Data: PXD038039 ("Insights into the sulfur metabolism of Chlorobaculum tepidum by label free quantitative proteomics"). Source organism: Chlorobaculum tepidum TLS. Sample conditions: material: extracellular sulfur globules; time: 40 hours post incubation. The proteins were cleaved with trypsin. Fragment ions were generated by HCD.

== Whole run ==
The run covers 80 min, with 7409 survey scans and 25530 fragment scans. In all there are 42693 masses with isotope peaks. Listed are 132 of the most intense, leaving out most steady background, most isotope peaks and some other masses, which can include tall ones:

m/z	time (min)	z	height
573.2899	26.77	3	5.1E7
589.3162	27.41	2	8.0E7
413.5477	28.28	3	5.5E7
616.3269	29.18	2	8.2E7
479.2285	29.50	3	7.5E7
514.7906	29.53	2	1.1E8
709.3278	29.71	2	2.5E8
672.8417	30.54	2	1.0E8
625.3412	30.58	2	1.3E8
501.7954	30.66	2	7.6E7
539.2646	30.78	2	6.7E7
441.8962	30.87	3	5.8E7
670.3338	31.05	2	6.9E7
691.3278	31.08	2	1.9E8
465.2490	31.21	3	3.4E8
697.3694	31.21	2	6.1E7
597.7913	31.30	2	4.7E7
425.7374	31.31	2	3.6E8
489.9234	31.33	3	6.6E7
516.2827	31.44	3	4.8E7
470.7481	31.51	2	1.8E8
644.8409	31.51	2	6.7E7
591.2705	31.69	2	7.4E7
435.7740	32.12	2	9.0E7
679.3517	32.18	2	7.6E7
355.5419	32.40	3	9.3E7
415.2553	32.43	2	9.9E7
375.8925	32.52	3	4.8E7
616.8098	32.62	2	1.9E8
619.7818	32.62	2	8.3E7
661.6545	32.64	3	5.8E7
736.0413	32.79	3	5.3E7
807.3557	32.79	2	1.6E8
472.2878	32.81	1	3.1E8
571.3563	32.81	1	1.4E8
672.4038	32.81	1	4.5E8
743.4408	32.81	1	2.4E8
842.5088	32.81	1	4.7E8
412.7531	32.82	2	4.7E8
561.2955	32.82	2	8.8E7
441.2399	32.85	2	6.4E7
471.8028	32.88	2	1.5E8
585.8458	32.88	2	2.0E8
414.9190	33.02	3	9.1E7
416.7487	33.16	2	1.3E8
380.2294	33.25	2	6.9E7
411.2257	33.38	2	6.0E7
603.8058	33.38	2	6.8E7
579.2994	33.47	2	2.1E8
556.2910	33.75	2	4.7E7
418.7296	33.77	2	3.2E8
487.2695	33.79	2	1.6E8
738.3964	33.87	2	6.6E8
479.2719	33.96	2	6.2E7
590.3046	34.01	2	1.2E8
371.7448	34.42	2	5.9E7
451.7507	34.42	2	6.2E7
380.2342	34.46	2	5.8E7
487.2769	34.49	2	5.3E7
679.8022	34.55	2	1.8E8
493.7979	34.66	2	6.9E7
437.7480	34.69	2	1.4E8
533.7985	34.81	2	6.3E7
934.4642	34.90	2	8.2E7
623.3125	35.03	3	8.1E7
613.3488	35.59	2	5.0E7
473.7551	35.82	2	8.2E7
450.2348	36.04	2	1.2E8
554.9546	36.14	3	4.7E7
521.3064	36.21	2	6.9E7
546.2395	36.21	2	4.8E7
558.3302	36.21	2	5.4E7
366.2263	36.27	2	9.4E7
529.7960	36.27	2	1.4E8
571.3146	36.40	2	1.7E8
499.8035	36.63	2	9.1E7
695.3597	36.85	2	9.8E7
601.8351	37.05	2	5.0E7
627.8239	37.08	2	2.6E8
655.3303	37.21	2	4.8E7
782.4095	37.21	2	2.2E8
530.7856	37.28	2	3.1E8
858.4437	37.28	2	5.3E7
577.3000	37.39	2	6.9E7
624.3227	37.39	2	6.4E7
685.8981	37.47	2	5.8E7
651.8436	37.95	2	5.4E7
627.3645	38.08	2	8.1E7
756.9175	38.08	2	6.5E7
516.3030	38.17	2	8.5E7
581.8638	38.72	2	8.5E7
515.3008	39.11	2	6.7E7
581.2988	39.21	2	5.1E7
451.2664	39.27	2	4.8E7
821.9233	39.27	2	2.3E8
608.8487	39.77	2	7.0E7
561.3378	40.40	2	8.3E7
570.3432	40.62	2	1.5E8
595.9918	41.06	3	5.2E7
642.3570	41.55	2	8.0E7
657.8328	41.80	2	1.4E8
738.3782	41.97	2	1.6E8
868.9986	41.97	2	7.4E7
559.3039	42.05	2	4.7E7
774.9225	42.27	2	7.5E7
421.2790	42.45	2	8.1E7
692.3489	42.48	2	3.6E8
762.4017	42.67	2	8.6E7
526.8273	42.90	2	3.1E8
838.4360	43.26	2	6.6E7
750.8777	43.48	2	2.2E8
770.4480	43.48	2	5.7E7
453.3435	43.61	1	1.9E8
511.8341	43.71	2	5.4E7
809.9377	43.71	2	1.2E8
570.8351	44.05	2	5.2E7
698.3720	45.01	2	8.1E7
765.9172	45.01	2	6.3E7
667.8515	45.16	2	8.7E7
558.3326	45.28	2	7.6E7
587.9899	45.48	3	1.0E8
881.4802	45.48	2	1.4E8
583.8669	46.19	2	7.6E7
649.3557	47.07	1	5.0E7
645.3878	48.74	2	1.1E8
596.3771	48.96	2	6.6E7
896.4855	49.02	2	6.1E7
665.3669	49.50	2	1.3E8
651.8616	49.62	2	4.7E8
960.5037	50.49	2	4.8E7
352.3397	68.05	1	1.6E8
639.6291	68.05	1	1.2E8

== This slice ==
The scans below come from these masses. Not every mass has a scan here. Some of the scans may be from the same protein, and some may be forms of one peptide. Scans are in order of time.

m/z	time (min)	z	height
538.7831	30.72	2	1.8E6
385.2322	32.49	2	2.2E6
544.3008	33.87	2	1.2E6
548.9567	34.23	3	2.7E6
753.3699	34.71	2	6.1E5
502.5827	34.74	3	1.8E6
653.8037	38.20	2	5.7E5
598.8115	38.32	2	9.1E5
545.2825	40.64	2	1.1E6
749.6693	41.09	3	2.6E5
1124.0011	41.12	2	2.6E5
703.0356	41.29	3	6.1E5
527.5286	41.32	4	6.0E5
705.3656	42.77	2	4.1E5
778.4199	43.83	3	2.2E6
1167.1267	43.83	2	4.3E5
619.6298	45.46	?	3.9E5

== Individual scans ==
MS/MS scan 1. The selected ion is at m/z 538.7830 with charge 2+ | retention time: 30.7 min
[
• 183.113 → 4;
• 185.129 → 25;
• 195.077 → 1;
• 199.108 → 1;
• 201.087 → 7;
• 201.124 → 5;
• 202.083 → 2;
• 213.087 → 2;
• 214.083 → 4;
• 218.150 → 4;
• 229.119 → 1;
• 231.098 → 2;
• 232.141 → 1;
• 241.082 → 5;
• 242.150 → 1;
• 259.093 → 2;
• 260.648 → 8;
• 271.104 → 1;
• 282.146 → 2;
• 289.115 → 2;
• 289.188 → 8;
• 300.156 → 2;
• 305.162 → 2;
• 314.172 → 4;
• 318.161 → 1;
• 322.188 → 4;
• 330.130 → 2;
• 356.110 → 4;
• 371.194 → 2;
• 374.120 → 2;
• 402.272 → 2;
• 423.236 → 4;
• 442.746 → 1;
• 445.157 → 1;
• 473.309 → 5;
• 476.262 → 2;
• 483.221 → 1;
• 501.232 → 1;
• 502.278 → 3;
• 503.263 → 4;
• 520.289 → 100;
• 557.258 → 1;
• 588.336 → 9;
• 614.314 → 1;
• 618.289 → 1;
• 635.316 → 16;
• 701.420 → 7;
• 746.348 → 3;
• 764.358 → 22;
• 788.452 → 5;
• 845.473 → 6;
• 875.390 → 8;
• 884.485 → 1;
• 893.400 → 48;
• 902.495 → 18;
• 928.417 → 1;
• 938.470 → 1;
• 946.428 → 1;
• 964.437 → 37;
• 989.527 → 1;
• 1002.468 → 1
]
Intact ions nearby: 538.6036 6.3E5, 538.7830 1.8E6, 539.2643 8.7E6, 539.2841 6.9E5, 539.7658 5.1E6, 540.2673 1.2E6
Top hit: SSGGSLDAIAAK 99%
Source protein: Peptidyl-prolyl cis-trans isomerase, PpiC-type (CT0203, Q8KFW7)
Ions assigned:
218.150: y2
289.188: y3
402.272: y4
473.309: y5
588.336: y6
701.420: y7
788.452: y8
845.473: y9
423.236: y9(2+)
902.495: y10
989.527: y11
289.115: b4
201.124: y2-NH3
884.485: y10-H2O
442.746: y10-H2O(2+)
214.083: b3-H2O
271.104: b4-H2O
Probably mixed in: LAEEDPTFR/2 at m/z 539.26, with b2 185.129, b3 314.172, y2 322.188, y4 520.289, y5 635.316, y6 764.358, y7 893.400, y8 964.437

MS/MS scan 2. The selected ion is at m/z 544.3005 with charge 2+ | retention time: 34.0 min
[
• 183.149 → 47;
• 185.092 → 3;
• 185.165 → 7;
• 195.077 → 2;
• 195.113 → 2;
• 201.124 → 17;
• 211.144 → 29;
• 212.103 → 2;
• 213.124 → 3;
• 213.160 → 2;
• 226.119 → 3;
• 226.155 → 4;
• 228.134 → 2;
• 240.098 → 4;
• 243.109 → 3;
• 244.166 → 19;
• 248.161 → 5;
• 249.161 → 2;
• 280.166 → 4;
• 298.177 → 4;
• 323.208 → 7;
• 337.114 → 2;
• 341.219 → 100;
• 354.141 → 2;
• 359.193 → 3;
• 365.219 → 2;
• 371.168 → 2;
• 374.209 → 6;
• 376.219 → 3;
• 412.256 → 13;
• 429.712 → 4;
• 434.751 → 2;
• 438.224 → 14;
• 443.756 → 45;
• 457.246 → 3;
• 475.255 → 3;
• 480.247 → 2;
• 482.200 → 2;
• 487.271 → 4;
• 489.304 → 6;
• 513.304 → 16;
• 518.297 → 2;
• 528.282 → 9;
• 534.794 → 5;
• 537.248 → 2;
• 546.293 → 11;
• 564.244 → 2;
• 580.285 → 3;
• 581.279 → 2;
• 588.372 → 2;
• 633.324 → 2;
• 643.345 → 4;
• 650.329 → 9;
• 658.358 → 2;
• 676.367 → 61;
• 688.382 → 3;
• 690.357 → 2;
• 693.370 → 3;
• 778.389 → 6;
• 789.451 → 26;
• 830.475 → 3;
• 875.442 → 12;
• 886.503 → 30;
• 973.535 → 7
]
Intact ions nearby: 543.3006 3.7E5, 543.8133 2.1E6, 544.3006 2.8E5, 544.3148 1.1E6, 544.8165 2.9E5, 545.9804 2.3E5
Top hit: VLPQLM[Dioxidation]QAR 40%
Source protein: Peptidyl-prolyl cis-trans isomerase, PpiC-type (CT0203, Q8KFW7), if the peptide is right
Ions assigned:
537.248: y4
650.329: y5
778.389: y6
875.442: y7
438.224: y7(2+)
213.160: b2
429.712: y7-NH3(2+)
185.165: a2

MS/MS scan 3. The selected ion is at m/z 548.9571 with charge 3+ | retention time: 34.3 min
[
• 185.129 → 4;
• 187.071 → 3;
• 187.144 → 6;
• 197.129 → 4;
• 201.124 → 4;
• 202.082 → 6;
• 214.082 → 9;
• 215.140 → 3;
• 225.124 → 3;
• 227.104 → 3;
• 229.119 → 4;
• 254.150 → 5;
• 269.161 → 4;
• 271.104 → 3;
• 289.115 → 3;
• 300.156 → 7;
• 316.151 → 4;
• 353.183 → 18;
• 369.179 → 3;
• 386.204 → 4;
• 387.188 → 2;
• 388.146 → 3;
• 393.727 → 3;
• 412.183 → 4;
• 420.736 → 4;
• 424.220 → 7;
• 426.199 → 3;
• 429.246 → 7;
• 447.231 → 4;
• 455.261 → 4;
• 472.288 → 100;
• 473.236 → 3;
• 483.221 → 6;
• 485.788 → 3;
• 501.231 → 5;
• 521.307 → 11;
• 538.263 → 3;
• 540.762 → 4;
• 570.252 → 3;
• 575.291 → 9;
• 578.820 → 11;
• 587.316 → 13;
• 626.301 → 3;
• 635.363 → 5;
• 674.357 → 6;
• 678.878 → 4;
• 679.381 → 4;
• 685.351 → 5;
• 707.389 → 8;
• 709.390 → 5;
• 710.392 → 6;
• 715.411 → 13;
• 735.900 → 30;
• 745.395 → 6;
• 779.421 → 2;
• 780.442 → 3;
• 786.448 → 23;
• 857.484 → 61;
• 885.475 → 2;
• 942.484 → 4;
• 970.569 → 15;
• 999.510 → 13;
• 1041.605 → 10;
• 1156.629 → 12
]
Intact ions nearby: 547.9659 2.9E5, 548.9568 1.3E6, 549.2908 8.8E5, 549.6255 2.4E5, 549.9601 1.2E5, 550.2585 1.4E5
Relative to scan 1, the neutral mass is about 568.30 Da heavier. Shared peaks include that scan's b4. Shifted by that mass: that scan's y2 to 786.448 (y7 here), y3 to 857.484 (y8 here), y4 to 970.569 (y9 here), y5 to 1041.605 (y10 here), y6 to 1156.629 (y11 here).
Top hit: SSGGSLDAIAAKDPSLR 99%
Source protein: Peptidyl-prolyl cis-trans isomerase, PpiC-type (CT0203, Q8KFW7)
Ions assigned:
472.288: y4
587.316: y5
715.411: y6
786.448: y7
393.727: y7(2+)
857.484: y8
429.246: y8(2+)
970.569: y9
485.788: y9(2+)
1041.605: y10
521.307: y10(2+)
1156.629: y11
578.820: y11(2+)
635.363: y12(2+)
678.878: y13(2+)
707.389: y14(2+)
735.900: y15(2+)
779.421: y16(2+)
289.115: b4
455.261: y4-NH3
420.736: y8-NH3(2+)
214.082: b3-H2O
271.104: b4-H2O
185.129: internal AI
187.071: internal DA
201.124: internal SL
202.082: internal SGG
229.119: internal LD
300.156: internal LDA
316.151: internal SLD
386.204: internal AAKD
387.188: internal SLDA
679.381: y13(2+) 13C

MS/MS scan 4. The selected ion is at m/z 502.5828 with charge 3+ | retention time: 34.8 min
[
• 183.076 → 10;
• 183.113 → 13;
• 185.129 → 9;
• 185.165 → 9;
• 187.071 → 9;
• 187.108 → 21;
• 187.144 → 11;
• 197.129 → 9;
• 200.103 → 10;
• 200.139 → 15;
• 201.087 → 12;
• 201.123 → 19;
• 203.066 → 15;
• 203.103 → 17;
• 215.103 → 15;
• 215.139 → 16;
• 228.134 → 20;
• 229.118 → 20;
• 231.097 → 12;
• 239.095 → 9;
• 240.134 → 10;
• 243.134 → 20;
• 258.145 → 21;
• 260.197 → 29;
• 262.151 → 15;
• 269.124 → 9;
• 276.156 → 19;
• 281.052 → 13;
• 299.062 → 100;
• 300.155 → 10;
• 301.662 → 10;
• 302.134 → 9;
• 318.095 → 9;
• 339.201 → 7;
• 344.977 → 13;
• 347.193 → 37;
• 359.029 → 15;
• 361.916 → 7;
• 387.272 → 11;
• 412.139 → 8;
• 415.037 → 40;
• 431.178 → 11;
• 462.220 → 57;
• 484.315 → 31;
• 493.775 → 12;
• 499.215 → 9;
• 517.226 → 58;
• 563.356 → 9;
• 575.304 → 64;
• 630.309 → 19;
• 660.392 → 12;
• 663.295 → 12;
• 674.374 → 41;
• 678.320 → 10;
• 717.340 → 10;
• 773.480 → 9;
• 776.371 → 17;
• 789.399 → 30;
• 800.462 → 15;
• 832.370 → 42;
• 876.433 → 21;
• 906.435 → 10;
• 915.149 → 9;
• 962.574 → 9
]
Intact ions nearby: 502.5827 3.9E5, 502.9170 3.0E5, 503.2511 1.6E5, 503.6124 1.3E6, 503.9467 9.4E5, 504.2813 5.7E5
Top hit: AKDSDISDVLDAEK 99%
Source protein: Peptidyl-prolyl cis-trans isomerase, PpiC-type (CT0203, Q8KFW7)
Ions assigned:
276.156: y2
347.193: y3
462.220: y4
575.304: y5
674.374: y6
789.399: y7
876.433: y8
200.139: b2
517.226: b5
630.309: b6
717.340: b7
832.370: b8
258.145: y2-H2O
183.113: b2-NH3
499.215: b5-H2O
300.155: internal LDA
302.134: internal SDV
318.095: internal DSD
431.178: internal DSDI

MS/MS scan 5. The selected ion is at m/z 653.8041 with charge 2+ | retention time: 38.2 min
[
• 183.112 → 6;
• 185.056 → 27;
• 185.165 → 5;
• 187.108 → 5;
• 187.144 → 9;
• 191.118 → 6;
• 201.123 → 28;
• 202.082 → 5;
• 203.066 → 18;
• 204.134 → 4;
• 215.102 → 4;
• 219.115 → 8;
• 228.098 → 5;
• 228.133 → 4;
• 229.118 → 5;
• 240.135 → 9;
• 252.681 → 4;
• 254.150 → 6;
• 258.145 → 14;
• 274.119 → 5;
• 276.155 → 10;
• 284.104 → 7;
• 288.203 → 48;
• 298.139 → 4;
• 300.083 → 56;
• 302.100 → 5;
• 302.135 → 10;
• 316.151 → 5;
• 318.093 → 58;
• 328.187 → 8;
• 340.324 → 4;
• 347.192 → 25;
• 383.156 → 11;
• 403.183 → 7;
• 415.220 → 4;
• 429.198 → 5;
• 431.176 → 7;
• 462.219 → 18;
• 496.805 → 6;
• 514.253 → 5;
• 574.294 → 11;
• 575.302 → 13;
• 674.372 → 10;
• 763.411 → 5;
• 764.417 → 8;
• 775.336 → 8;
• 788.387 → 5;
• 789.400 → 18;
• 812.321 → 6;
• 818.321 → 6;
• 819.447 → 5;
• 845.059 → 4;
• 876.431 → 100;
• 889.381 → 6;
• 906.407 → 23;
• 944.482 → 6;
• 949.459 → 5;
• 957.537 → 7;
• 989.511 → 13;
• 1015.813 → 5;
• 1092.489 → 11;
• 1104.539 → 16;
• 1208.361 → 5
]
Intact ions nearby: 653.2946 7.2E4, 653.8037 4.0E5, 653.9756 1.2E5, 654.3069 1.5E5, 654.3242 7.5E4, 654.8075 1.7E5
Compared with scan 4, the neutral mass is about 199.13 Da lighter. Shared peaks include that scan's y2, y3, y4, y5, y6, y7 and y8. Shifted by that mass: scan 4's b5 to 318.093 (b3 here), b6 to 431.176 (b4 here).
Top hit: DSDISDVLDAEK 99%
Source protein: Peptidyl-prolyl cis-trans isomerase, PpiC-type (CT0203, Q8KFW7)
Ions assigned:
276.155: y2
347.192: y3
462.219: y4
575.302: y5
674.372: y6
789.400: y7
876.431: y8
989.511: y9
1104.539: y10
203.066: b2
318.093: b3
431.176: b4
258.145: y2-H2O
185.056: b2-H2O
300.083: b3-H2O
403.183: a4
183.112: internal IS-H2O
187.108: internal DV-CO
201.123: internal IS
215.102: internal DV
229.118: internal DI
298.139: internal SDI-H2O
302.135: internal SDV
316.151: internal SDI
328.187: internal DVL
415.220: internal ISDV
429.198: internal LDAE

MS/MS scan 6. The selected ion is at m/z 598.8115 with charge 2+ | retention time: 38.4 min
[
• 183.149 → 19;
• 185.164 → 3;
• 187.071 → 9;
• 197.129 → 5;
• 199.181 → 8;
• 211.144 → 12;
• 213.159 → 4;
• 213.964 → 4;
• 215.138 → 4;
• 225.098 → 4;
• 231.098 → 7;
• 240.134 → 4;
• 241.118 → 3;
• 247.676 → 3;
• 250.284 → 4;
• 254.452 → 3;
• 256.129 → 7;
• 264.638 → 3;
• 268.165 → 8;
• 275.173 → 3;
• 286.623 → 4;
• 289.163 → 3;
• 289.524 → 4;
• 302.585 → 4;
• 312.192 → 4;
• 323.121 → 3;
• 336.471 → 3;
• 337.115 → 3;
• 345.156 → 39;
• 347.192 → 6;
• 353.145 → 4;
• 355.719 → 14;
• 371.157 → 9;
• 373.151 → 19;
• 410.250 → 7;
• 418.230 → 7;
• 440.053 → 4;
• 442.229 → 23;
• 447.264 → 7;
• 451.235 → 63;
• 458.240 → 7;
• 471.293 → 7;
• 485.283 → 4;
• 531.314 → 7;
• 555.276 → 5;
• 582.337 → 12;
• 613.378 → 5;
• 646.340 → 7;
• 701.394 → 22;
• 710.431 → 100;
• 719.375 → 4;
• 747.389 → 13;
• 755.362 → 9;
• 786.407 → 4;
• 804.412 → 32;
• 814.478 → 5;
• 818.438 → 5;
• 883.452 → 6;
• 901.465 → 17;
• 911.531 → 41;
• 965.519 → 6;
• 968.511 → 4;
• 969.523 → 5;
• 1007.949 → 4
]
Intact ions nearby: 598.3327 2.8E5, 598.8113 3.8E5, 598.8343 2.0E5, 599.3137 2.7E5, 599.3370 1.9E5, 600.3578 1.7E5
Top hit: [Gln->pyro-Glu]-QLAPGTDLAAEK 99%
Source protein: Peptidyl-prolyl cis-trans isomerase, PpiC-type (CT0203, Q8KFW7)
Ions assigned:
347.192: y3
418.230: y4
531.314: y5
646.340: y6
747.389: y7
804.412: y8
901.465: y9
451.235: y9(2+)
786.407: y8-H2O
883.452: y9-H2O
442.229: y9-H2O(2+)
197.129: a2
268.165: a3
256.129: internal PGT
371.157: internal PGTD
555.276: internal PGTDLA

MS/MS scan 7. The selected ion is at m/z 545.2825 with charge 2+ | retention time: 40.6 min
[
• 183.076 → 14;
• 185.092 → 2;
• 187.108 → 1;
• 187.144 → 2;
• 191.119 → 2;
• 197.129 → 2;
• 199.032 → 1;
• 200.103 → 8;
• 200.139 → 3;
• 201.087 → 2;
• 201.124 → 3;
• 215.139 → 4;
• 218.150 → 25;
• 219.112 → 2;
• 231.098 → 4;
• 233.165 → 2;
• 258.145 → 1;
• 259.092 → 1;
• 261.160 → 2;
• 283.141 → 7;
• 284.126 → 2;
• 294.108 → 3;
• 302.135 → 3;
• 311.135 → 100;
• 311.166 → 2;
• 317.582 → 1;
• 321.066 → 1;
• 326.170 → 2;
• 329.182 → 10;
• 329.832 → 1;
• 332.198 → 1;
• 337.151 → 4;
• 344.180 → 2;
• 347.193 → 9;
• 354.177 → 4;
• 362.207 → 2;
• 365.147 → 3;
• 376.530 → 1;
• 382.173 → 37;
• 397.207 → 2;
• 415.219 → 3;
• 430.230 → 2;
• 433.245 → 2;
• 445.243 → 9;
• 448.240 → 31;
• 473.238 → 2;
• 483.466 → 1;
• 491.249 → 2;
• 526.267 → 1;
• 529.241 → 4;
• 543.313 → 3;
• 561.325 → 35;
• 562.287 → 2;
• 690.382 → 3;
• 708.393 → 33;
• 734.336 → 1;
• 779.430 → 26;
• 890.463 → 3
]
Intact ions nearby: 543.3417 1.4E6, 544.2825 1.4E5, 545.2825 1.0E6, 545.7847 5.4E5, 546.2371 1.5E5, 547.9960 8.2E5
Top hit: [Gln->pyro-Glu]-QAQAFLTEAK 99%
Source protein: Peptidyl-prolyl cis-trans isomerase, PpiC-type (CT0203, Q8KFW7)
Ions assigned:
218.150: y2
347.193: y3
448.240: y4
561.325: y5
708.393: y6
779.430: y7
183.076: b2
311.135: b3
382.173: b4
529.241: b5
200.139: y2-H2O
201.124: y2-NH3
329.182: y3-H2O
430.230: y4-H2O
543.313: y5-H2O
690.382: y6-H2O
890.463: y8-NH3
445.243: y8-H2O(2+)
294.108: b3-NH3
365.147: b4-NH3
283.141: a3
354.177: a4
187.144: internal LT-CO
191.119: internal AF-CO
197.129: internal LT-H2O
200.103: internal AQ
201.087: internal EA
215.139: internal LT
219.112: internal AF
231.098: internal TE
233.165: internal FL-CO
261.160: internal FL
284.126: internal TEA-H2O
302.135: internal TEA
326.170: internal LTE-H2O
332.198: internal AFL
344.180: internal LTE
362.207: internal FLT
415.219: internal LTEA
433.245: internal AFLT
491.249: internal FLTE

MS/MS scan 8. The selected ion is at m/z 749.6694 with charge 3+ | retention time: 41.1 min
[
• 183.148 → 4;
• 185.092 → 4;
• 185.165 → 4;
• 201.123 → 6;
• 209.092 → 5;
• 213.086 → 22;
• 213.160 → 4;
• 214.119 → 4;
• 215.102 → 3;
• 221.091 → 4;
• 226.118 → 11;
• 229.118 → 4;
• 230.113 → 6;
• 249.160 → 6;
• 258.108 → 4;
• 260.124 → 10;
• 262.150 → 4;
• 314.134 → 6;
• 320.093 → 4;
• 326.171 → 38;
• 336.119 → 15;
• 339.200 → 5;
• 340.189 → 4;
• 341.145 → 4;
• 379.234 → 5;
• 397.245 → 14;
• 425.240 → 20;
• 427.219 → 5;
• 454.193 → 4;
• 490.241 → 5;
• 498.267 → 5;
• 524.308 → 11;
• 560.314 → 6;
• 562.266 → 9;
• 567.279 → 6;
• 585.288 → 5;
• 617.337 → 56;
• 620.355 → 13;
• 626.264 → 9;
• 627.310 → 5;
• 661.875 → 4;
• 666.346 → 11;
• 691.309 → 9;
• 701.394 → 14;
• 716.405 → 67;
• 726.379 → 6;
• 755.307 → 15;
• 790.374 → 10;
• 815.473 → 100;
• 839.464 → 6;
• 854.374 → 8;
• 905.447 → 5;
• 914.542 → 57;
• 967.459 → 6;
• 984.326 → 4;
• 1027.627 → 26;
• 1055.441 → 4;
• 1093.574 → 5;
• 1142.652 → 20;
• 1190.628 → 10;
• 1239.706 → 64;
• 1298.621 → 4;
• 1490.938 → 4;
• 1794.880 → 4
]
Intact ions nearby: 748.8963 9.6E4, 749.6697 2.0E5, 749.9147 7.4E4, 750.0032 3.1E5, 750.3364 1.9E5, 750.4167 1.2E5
Top hit: DGYIDGYGVDPQLVEGM[Oxidation]AGM[Oxidation]K 90%
Source protein: Peptidyl-prolyl cis-trans isomerase, PpiC-type (CT0203, Q8KFW7)
Ions assigned:
626.264: y6
755.307: y7
854.374: y8
967.459: y9
336.119: b3
1055.441: b10
562.266: y6-CH4SO
691.309: y7-CH4SO
790.374: y8-CH4SO
Probably mixed in: SATPDLVVVGNAISR/2 at m/z 749.91, with b3 260.124, y2 262.150, y5 560.314, b6 585.288, y6 617.337, y7 716.405, y8 815.473, y9 914.542, y10 1027.627, y11 1142.652, y12 1239.706

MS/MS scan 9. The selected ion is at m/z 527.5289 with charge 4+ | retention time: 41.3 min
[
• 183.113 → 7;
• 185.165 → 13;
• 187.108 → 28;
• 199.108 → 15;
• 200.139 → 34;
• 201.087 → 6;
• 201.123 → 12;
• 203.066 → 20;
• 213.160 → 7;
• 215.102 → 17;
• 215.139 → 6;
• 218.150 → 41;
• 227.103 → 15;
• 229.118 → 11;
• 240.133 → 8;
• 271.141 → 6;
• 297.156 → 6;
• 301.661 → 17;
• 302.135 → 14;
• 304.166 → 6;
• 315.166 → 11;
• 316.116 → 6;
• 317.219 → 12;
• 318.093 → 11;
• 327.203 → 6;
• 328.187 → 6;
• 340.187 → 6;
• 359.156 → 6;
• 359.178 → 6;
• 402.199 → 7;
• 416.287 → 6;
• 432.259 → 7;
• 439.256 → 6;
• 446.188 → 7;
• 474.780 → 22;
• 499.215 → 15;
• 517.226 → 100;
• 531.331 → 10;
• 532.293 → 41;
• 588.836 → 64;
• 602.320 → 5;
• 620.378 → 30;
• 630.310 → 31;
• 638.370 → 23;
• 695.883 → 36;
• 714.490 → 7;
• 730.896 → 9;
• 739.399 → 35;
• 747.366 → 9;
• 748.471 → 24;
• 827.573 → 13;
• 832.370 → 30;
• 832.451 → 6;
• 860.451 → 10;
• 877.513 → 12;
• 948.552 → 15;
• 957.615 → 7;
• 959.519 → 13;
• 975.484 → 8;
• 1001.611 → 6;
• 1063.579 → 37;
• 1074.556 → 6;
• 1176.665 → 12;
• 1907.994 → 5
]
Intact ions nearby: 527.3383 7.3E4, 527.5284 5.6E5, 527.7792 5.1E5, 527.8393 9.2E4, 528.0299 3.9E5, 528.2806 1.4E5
Against scan 4, this peptide measures about 601.36 Da heavier. Recurring here: scan 4's b2, b5, b6 and b8. Shifted by that mass: scan 4's y2 to 877.513 (y8 here), y3 to 948.552 (y9 here), y4 to 1063.579 (y10 here), y5 to 1176.665 (y11 here).
Top hit: AKDSDISDVLDAEKGFVVAK 99%
Source protein: Peptidyl-prolyl cis-trans isomerase, PpiC-type (CT0203, Q8KFW7)
Ions assigned:
218.150: y2
317.219: y3
416.287: y4
620.378: y6
748.471: y7
877.513: y8
439.256: y8(2+)
948.552: y9
474.780: y9(2+)
1063.579: y10
532.293: y10(2+)
1176.665: y11
588.836: y11(2+)
638.370: y12(2+)
695.883: y13(2+)
739.399: y14(2+)
200.139: b2
315.166: b3
402.199: b4
517.226: b5
630.310: b6
359.178: b7(2+)
832.370: b8
201.123: y2-NH3
183.113: b2-NH3
297.156: b3-H2O
499.215: b5-H2O
185.165: internal VL-CO
187.108: internal DV-CO
201.087: internal AE
203.066: internal DS
213.160: internal VL
215.102: internal DV
229.118: internal DI
302.135: internal SDV
304.166: internal GFV
316.116: internal DAE
318.093: internal DSD
328.187: internal DVL
432.259: internal KGFV
446.188: internal KDSD

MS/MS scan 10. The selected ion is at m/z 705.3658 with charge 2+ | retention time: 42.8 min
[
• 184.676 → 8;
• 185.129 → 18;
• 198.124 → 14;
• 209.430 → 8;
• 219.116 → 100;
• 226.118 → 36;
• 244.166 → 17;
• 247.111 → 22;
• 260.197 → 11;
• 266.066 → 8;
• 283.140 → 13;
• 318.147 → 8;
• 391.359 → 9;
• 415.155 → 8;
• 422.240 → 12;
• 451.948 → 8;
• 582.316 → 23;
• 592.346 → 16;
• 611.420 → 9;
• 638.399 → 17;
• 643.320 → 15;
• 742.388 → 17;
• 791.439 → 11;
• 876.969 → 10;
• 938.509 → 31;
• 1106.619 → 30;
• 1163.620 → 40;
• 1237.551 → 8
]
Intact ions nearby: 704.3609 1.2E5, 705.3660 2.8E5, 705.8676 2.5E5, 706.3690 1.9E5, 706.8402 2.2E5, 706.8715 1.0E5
Top hit: M[Oxidation]VPQFAQAVFAGK 90%
Source protein: Peptidyl-prolyl cis-trans isomerase, PpiC-type (CT0203, Q8KFW7)
Ions assigned:
422.240: y4
592.346: y6
791.439: y8
938.509: y9
1163.620: y11
582.316: y11(2+)
247.111: b2
219.116: a2
198.124: internal PQ-CO
226.118: internal PQ
643.320: internal PQFAQA

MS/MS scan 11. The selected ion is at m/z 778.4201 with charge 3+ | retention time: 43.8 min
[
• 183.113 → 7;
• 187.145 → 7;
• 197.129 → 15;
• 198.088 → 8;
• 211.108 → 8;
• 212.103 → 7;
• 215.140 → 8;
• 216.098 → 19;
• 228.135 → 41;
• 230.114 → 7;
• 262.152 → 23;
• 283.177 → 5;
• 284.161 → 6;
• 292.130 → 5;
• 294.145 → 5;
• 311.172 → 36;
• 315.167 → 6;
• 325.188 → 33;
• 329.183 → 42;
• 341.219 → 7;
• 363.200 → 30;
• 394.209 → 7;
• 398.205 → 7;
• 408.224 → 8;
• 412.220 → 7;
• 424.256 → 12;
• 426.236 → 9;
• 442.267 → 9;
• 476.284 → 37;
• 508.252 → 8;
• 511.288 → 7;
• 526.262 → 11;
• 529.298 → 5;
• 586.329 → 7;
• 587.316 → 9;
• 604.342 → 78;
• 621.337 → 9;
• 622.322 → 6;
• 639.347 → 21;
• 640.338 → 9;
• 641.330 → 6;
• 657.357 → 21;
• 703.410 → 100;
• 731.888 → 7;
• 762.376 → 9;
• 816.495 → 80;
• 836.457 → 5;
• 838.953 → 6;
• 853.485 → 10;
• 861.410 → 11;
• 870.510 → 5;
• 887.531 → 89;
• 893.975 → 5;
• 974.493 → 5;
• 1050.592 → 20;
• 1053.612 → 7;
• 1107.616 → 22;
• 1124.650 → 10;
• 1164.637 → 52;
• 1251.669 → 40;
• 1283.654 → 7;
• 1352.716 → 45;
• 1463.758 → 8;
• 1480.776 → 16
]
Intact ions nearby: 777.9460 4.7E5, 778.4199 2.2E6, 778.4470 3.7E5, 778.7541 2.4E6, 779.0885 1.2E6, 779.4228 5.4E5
Top hit: LNTLSQPVQTSGGYALVQLTSR 99%
Source protein: Peptidyl-prolyl cis-trans isomerase, PpiC-type (CT0203, Q8KFW7)
Ions assigned:
262.152: y2
363.200: y3
476.284: y4
604.342: y5
703.410: y6
816.495: y7
887.531: y8
1050.592: y9
1107.616: y10
1164.637: y11
1251.669: y12
1352.716: y13
1480.776: y14
838.953: y16(2+)
228.135: b2
329.183: b3
442.267: b4
529.298: b5
657.357: b6
853.485: b8
1283.654: b13
586.329: y5-H2O
587.316: y5-NH3
870.510: y8-NH3
1463.758: y14-NH3
731.888: y14-H2O(2+)
893.975: y17-H2O(2+)
211.108: b2-NH3
311.172: b3-H2O
424.256: b4-H2O
511.288: b5-H2O
639.347: b6-H2O
836.457: b8-NH3
187.145: internal TL-CO
197.129: internal PV
198.088: internal NT-H2O
212.103: internal QT-H2O
215.140: internal TL
216.098: internal NT
230.114: internal QT
292.130: internal GYA
325.188: internal QPV
341.219: internal LVQ
412.220: internal SQPV
426.236: internal LSQP

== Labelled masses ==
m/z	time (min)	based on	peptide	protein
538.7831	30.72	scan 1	SSGGSLDAIAAK	Peptidyl-prolyl cis-trans isomerase, PpiC-type (Q8KFW7)
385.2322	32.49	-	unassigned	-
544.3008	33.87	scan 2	VLPQLM[Dioxidation]QAR (only a guess)	Peptidyl-prolyl cis-trans isomerase, PpiC-type (Q8KFW7), if the peptide is right
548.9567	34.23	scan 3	SSGGSLDAIAAKDPSLR	Peptidyl-prolyl cis-trans isomerase, PpiC-type (Q8KFW7)
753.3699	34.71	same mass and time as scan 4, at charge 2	AKDSDISDVLDAEK	Peptidyl-prolyl cis-trans isomerase, PpiC-type (Q8KFW7)
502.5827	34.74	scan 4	AKDSDISDVLDAEK	Peptidyl-prolyl cis-trans isomerase, PpiC-type (Q8KFW7)
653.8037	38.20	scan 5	DSDISDVLDAEK	Peptidyl-prolyl cis-trans isomerase, PpiC-type (Q8KFW7)
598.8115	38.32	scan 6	[Gln->pyro-Glu]-QLAPGTDLAAEK	Peptidyl-prolyl cis-trans isomerase, PpiC-type (Q8KFW7)
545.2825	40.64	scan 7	[Gln->pyro-Glu]-QAQAFLTEAK	Peptidyl-prolyl cis-trans isomerase, PpiC-type (Q8KFW7)
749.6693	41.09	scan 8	DGYIDGYGVDPQLVEGM[Oxidation]AGM[Oxidation]K	Peptidyl-prolyl cis-trans isomerase, PpiC-type (Q8KFW7)
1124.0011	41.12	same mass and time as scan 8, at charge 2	DGYIDGYGVDPQLVEGM[Oxidation]AGM[Oxidation]K	Peptidyl-prolyl cis-trans isomerase, PpiC-type (Q8KFW7)
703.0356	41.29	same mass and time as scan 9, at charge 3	AKDSDISDVLDAEKGFVVAK	Peptidyl-prolyl cis-trans isomerase, PpiC-type (Q8KFW7)
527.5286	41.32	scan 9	AKDSDISDVLDAEKGFVVAK	Peptidyl-prolyl cis-trans isomerase, PpiC-type (Q8KFW7)
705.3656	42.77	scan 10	M[Oxidation]VPQFAQAVFAGK	Peptidyl-prolyl cis-trans isomerase, PpiC-type (Q8KFW7)
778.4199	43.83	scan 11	LNTLSQPVQTSGGYALVQLTSR	Peptidyl-prolyl cis-trans isomerase, PpiC-type (Q8KFW7)
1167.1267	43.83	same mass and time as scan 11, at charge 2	LNTLSQPVQTSGGYALVQLTSR	Peptidyl-prolyl cis-trans isomerase, PpiC-type (Q8KFW7)
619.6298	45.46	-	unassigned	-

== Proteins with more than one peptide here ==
- Scans 1, 3, 4, 5, 6, 7, 8, 9, 10 and 11: 10 peptides of Peptidyl-prolyl cis-trans isomerase, PpiC-type (CT0203, Q8KFW7). These scans cover residues 411-423, 472-481, 524-543, 586-602 and 613-667 of its 700 residues. Scan 2 may belong here too.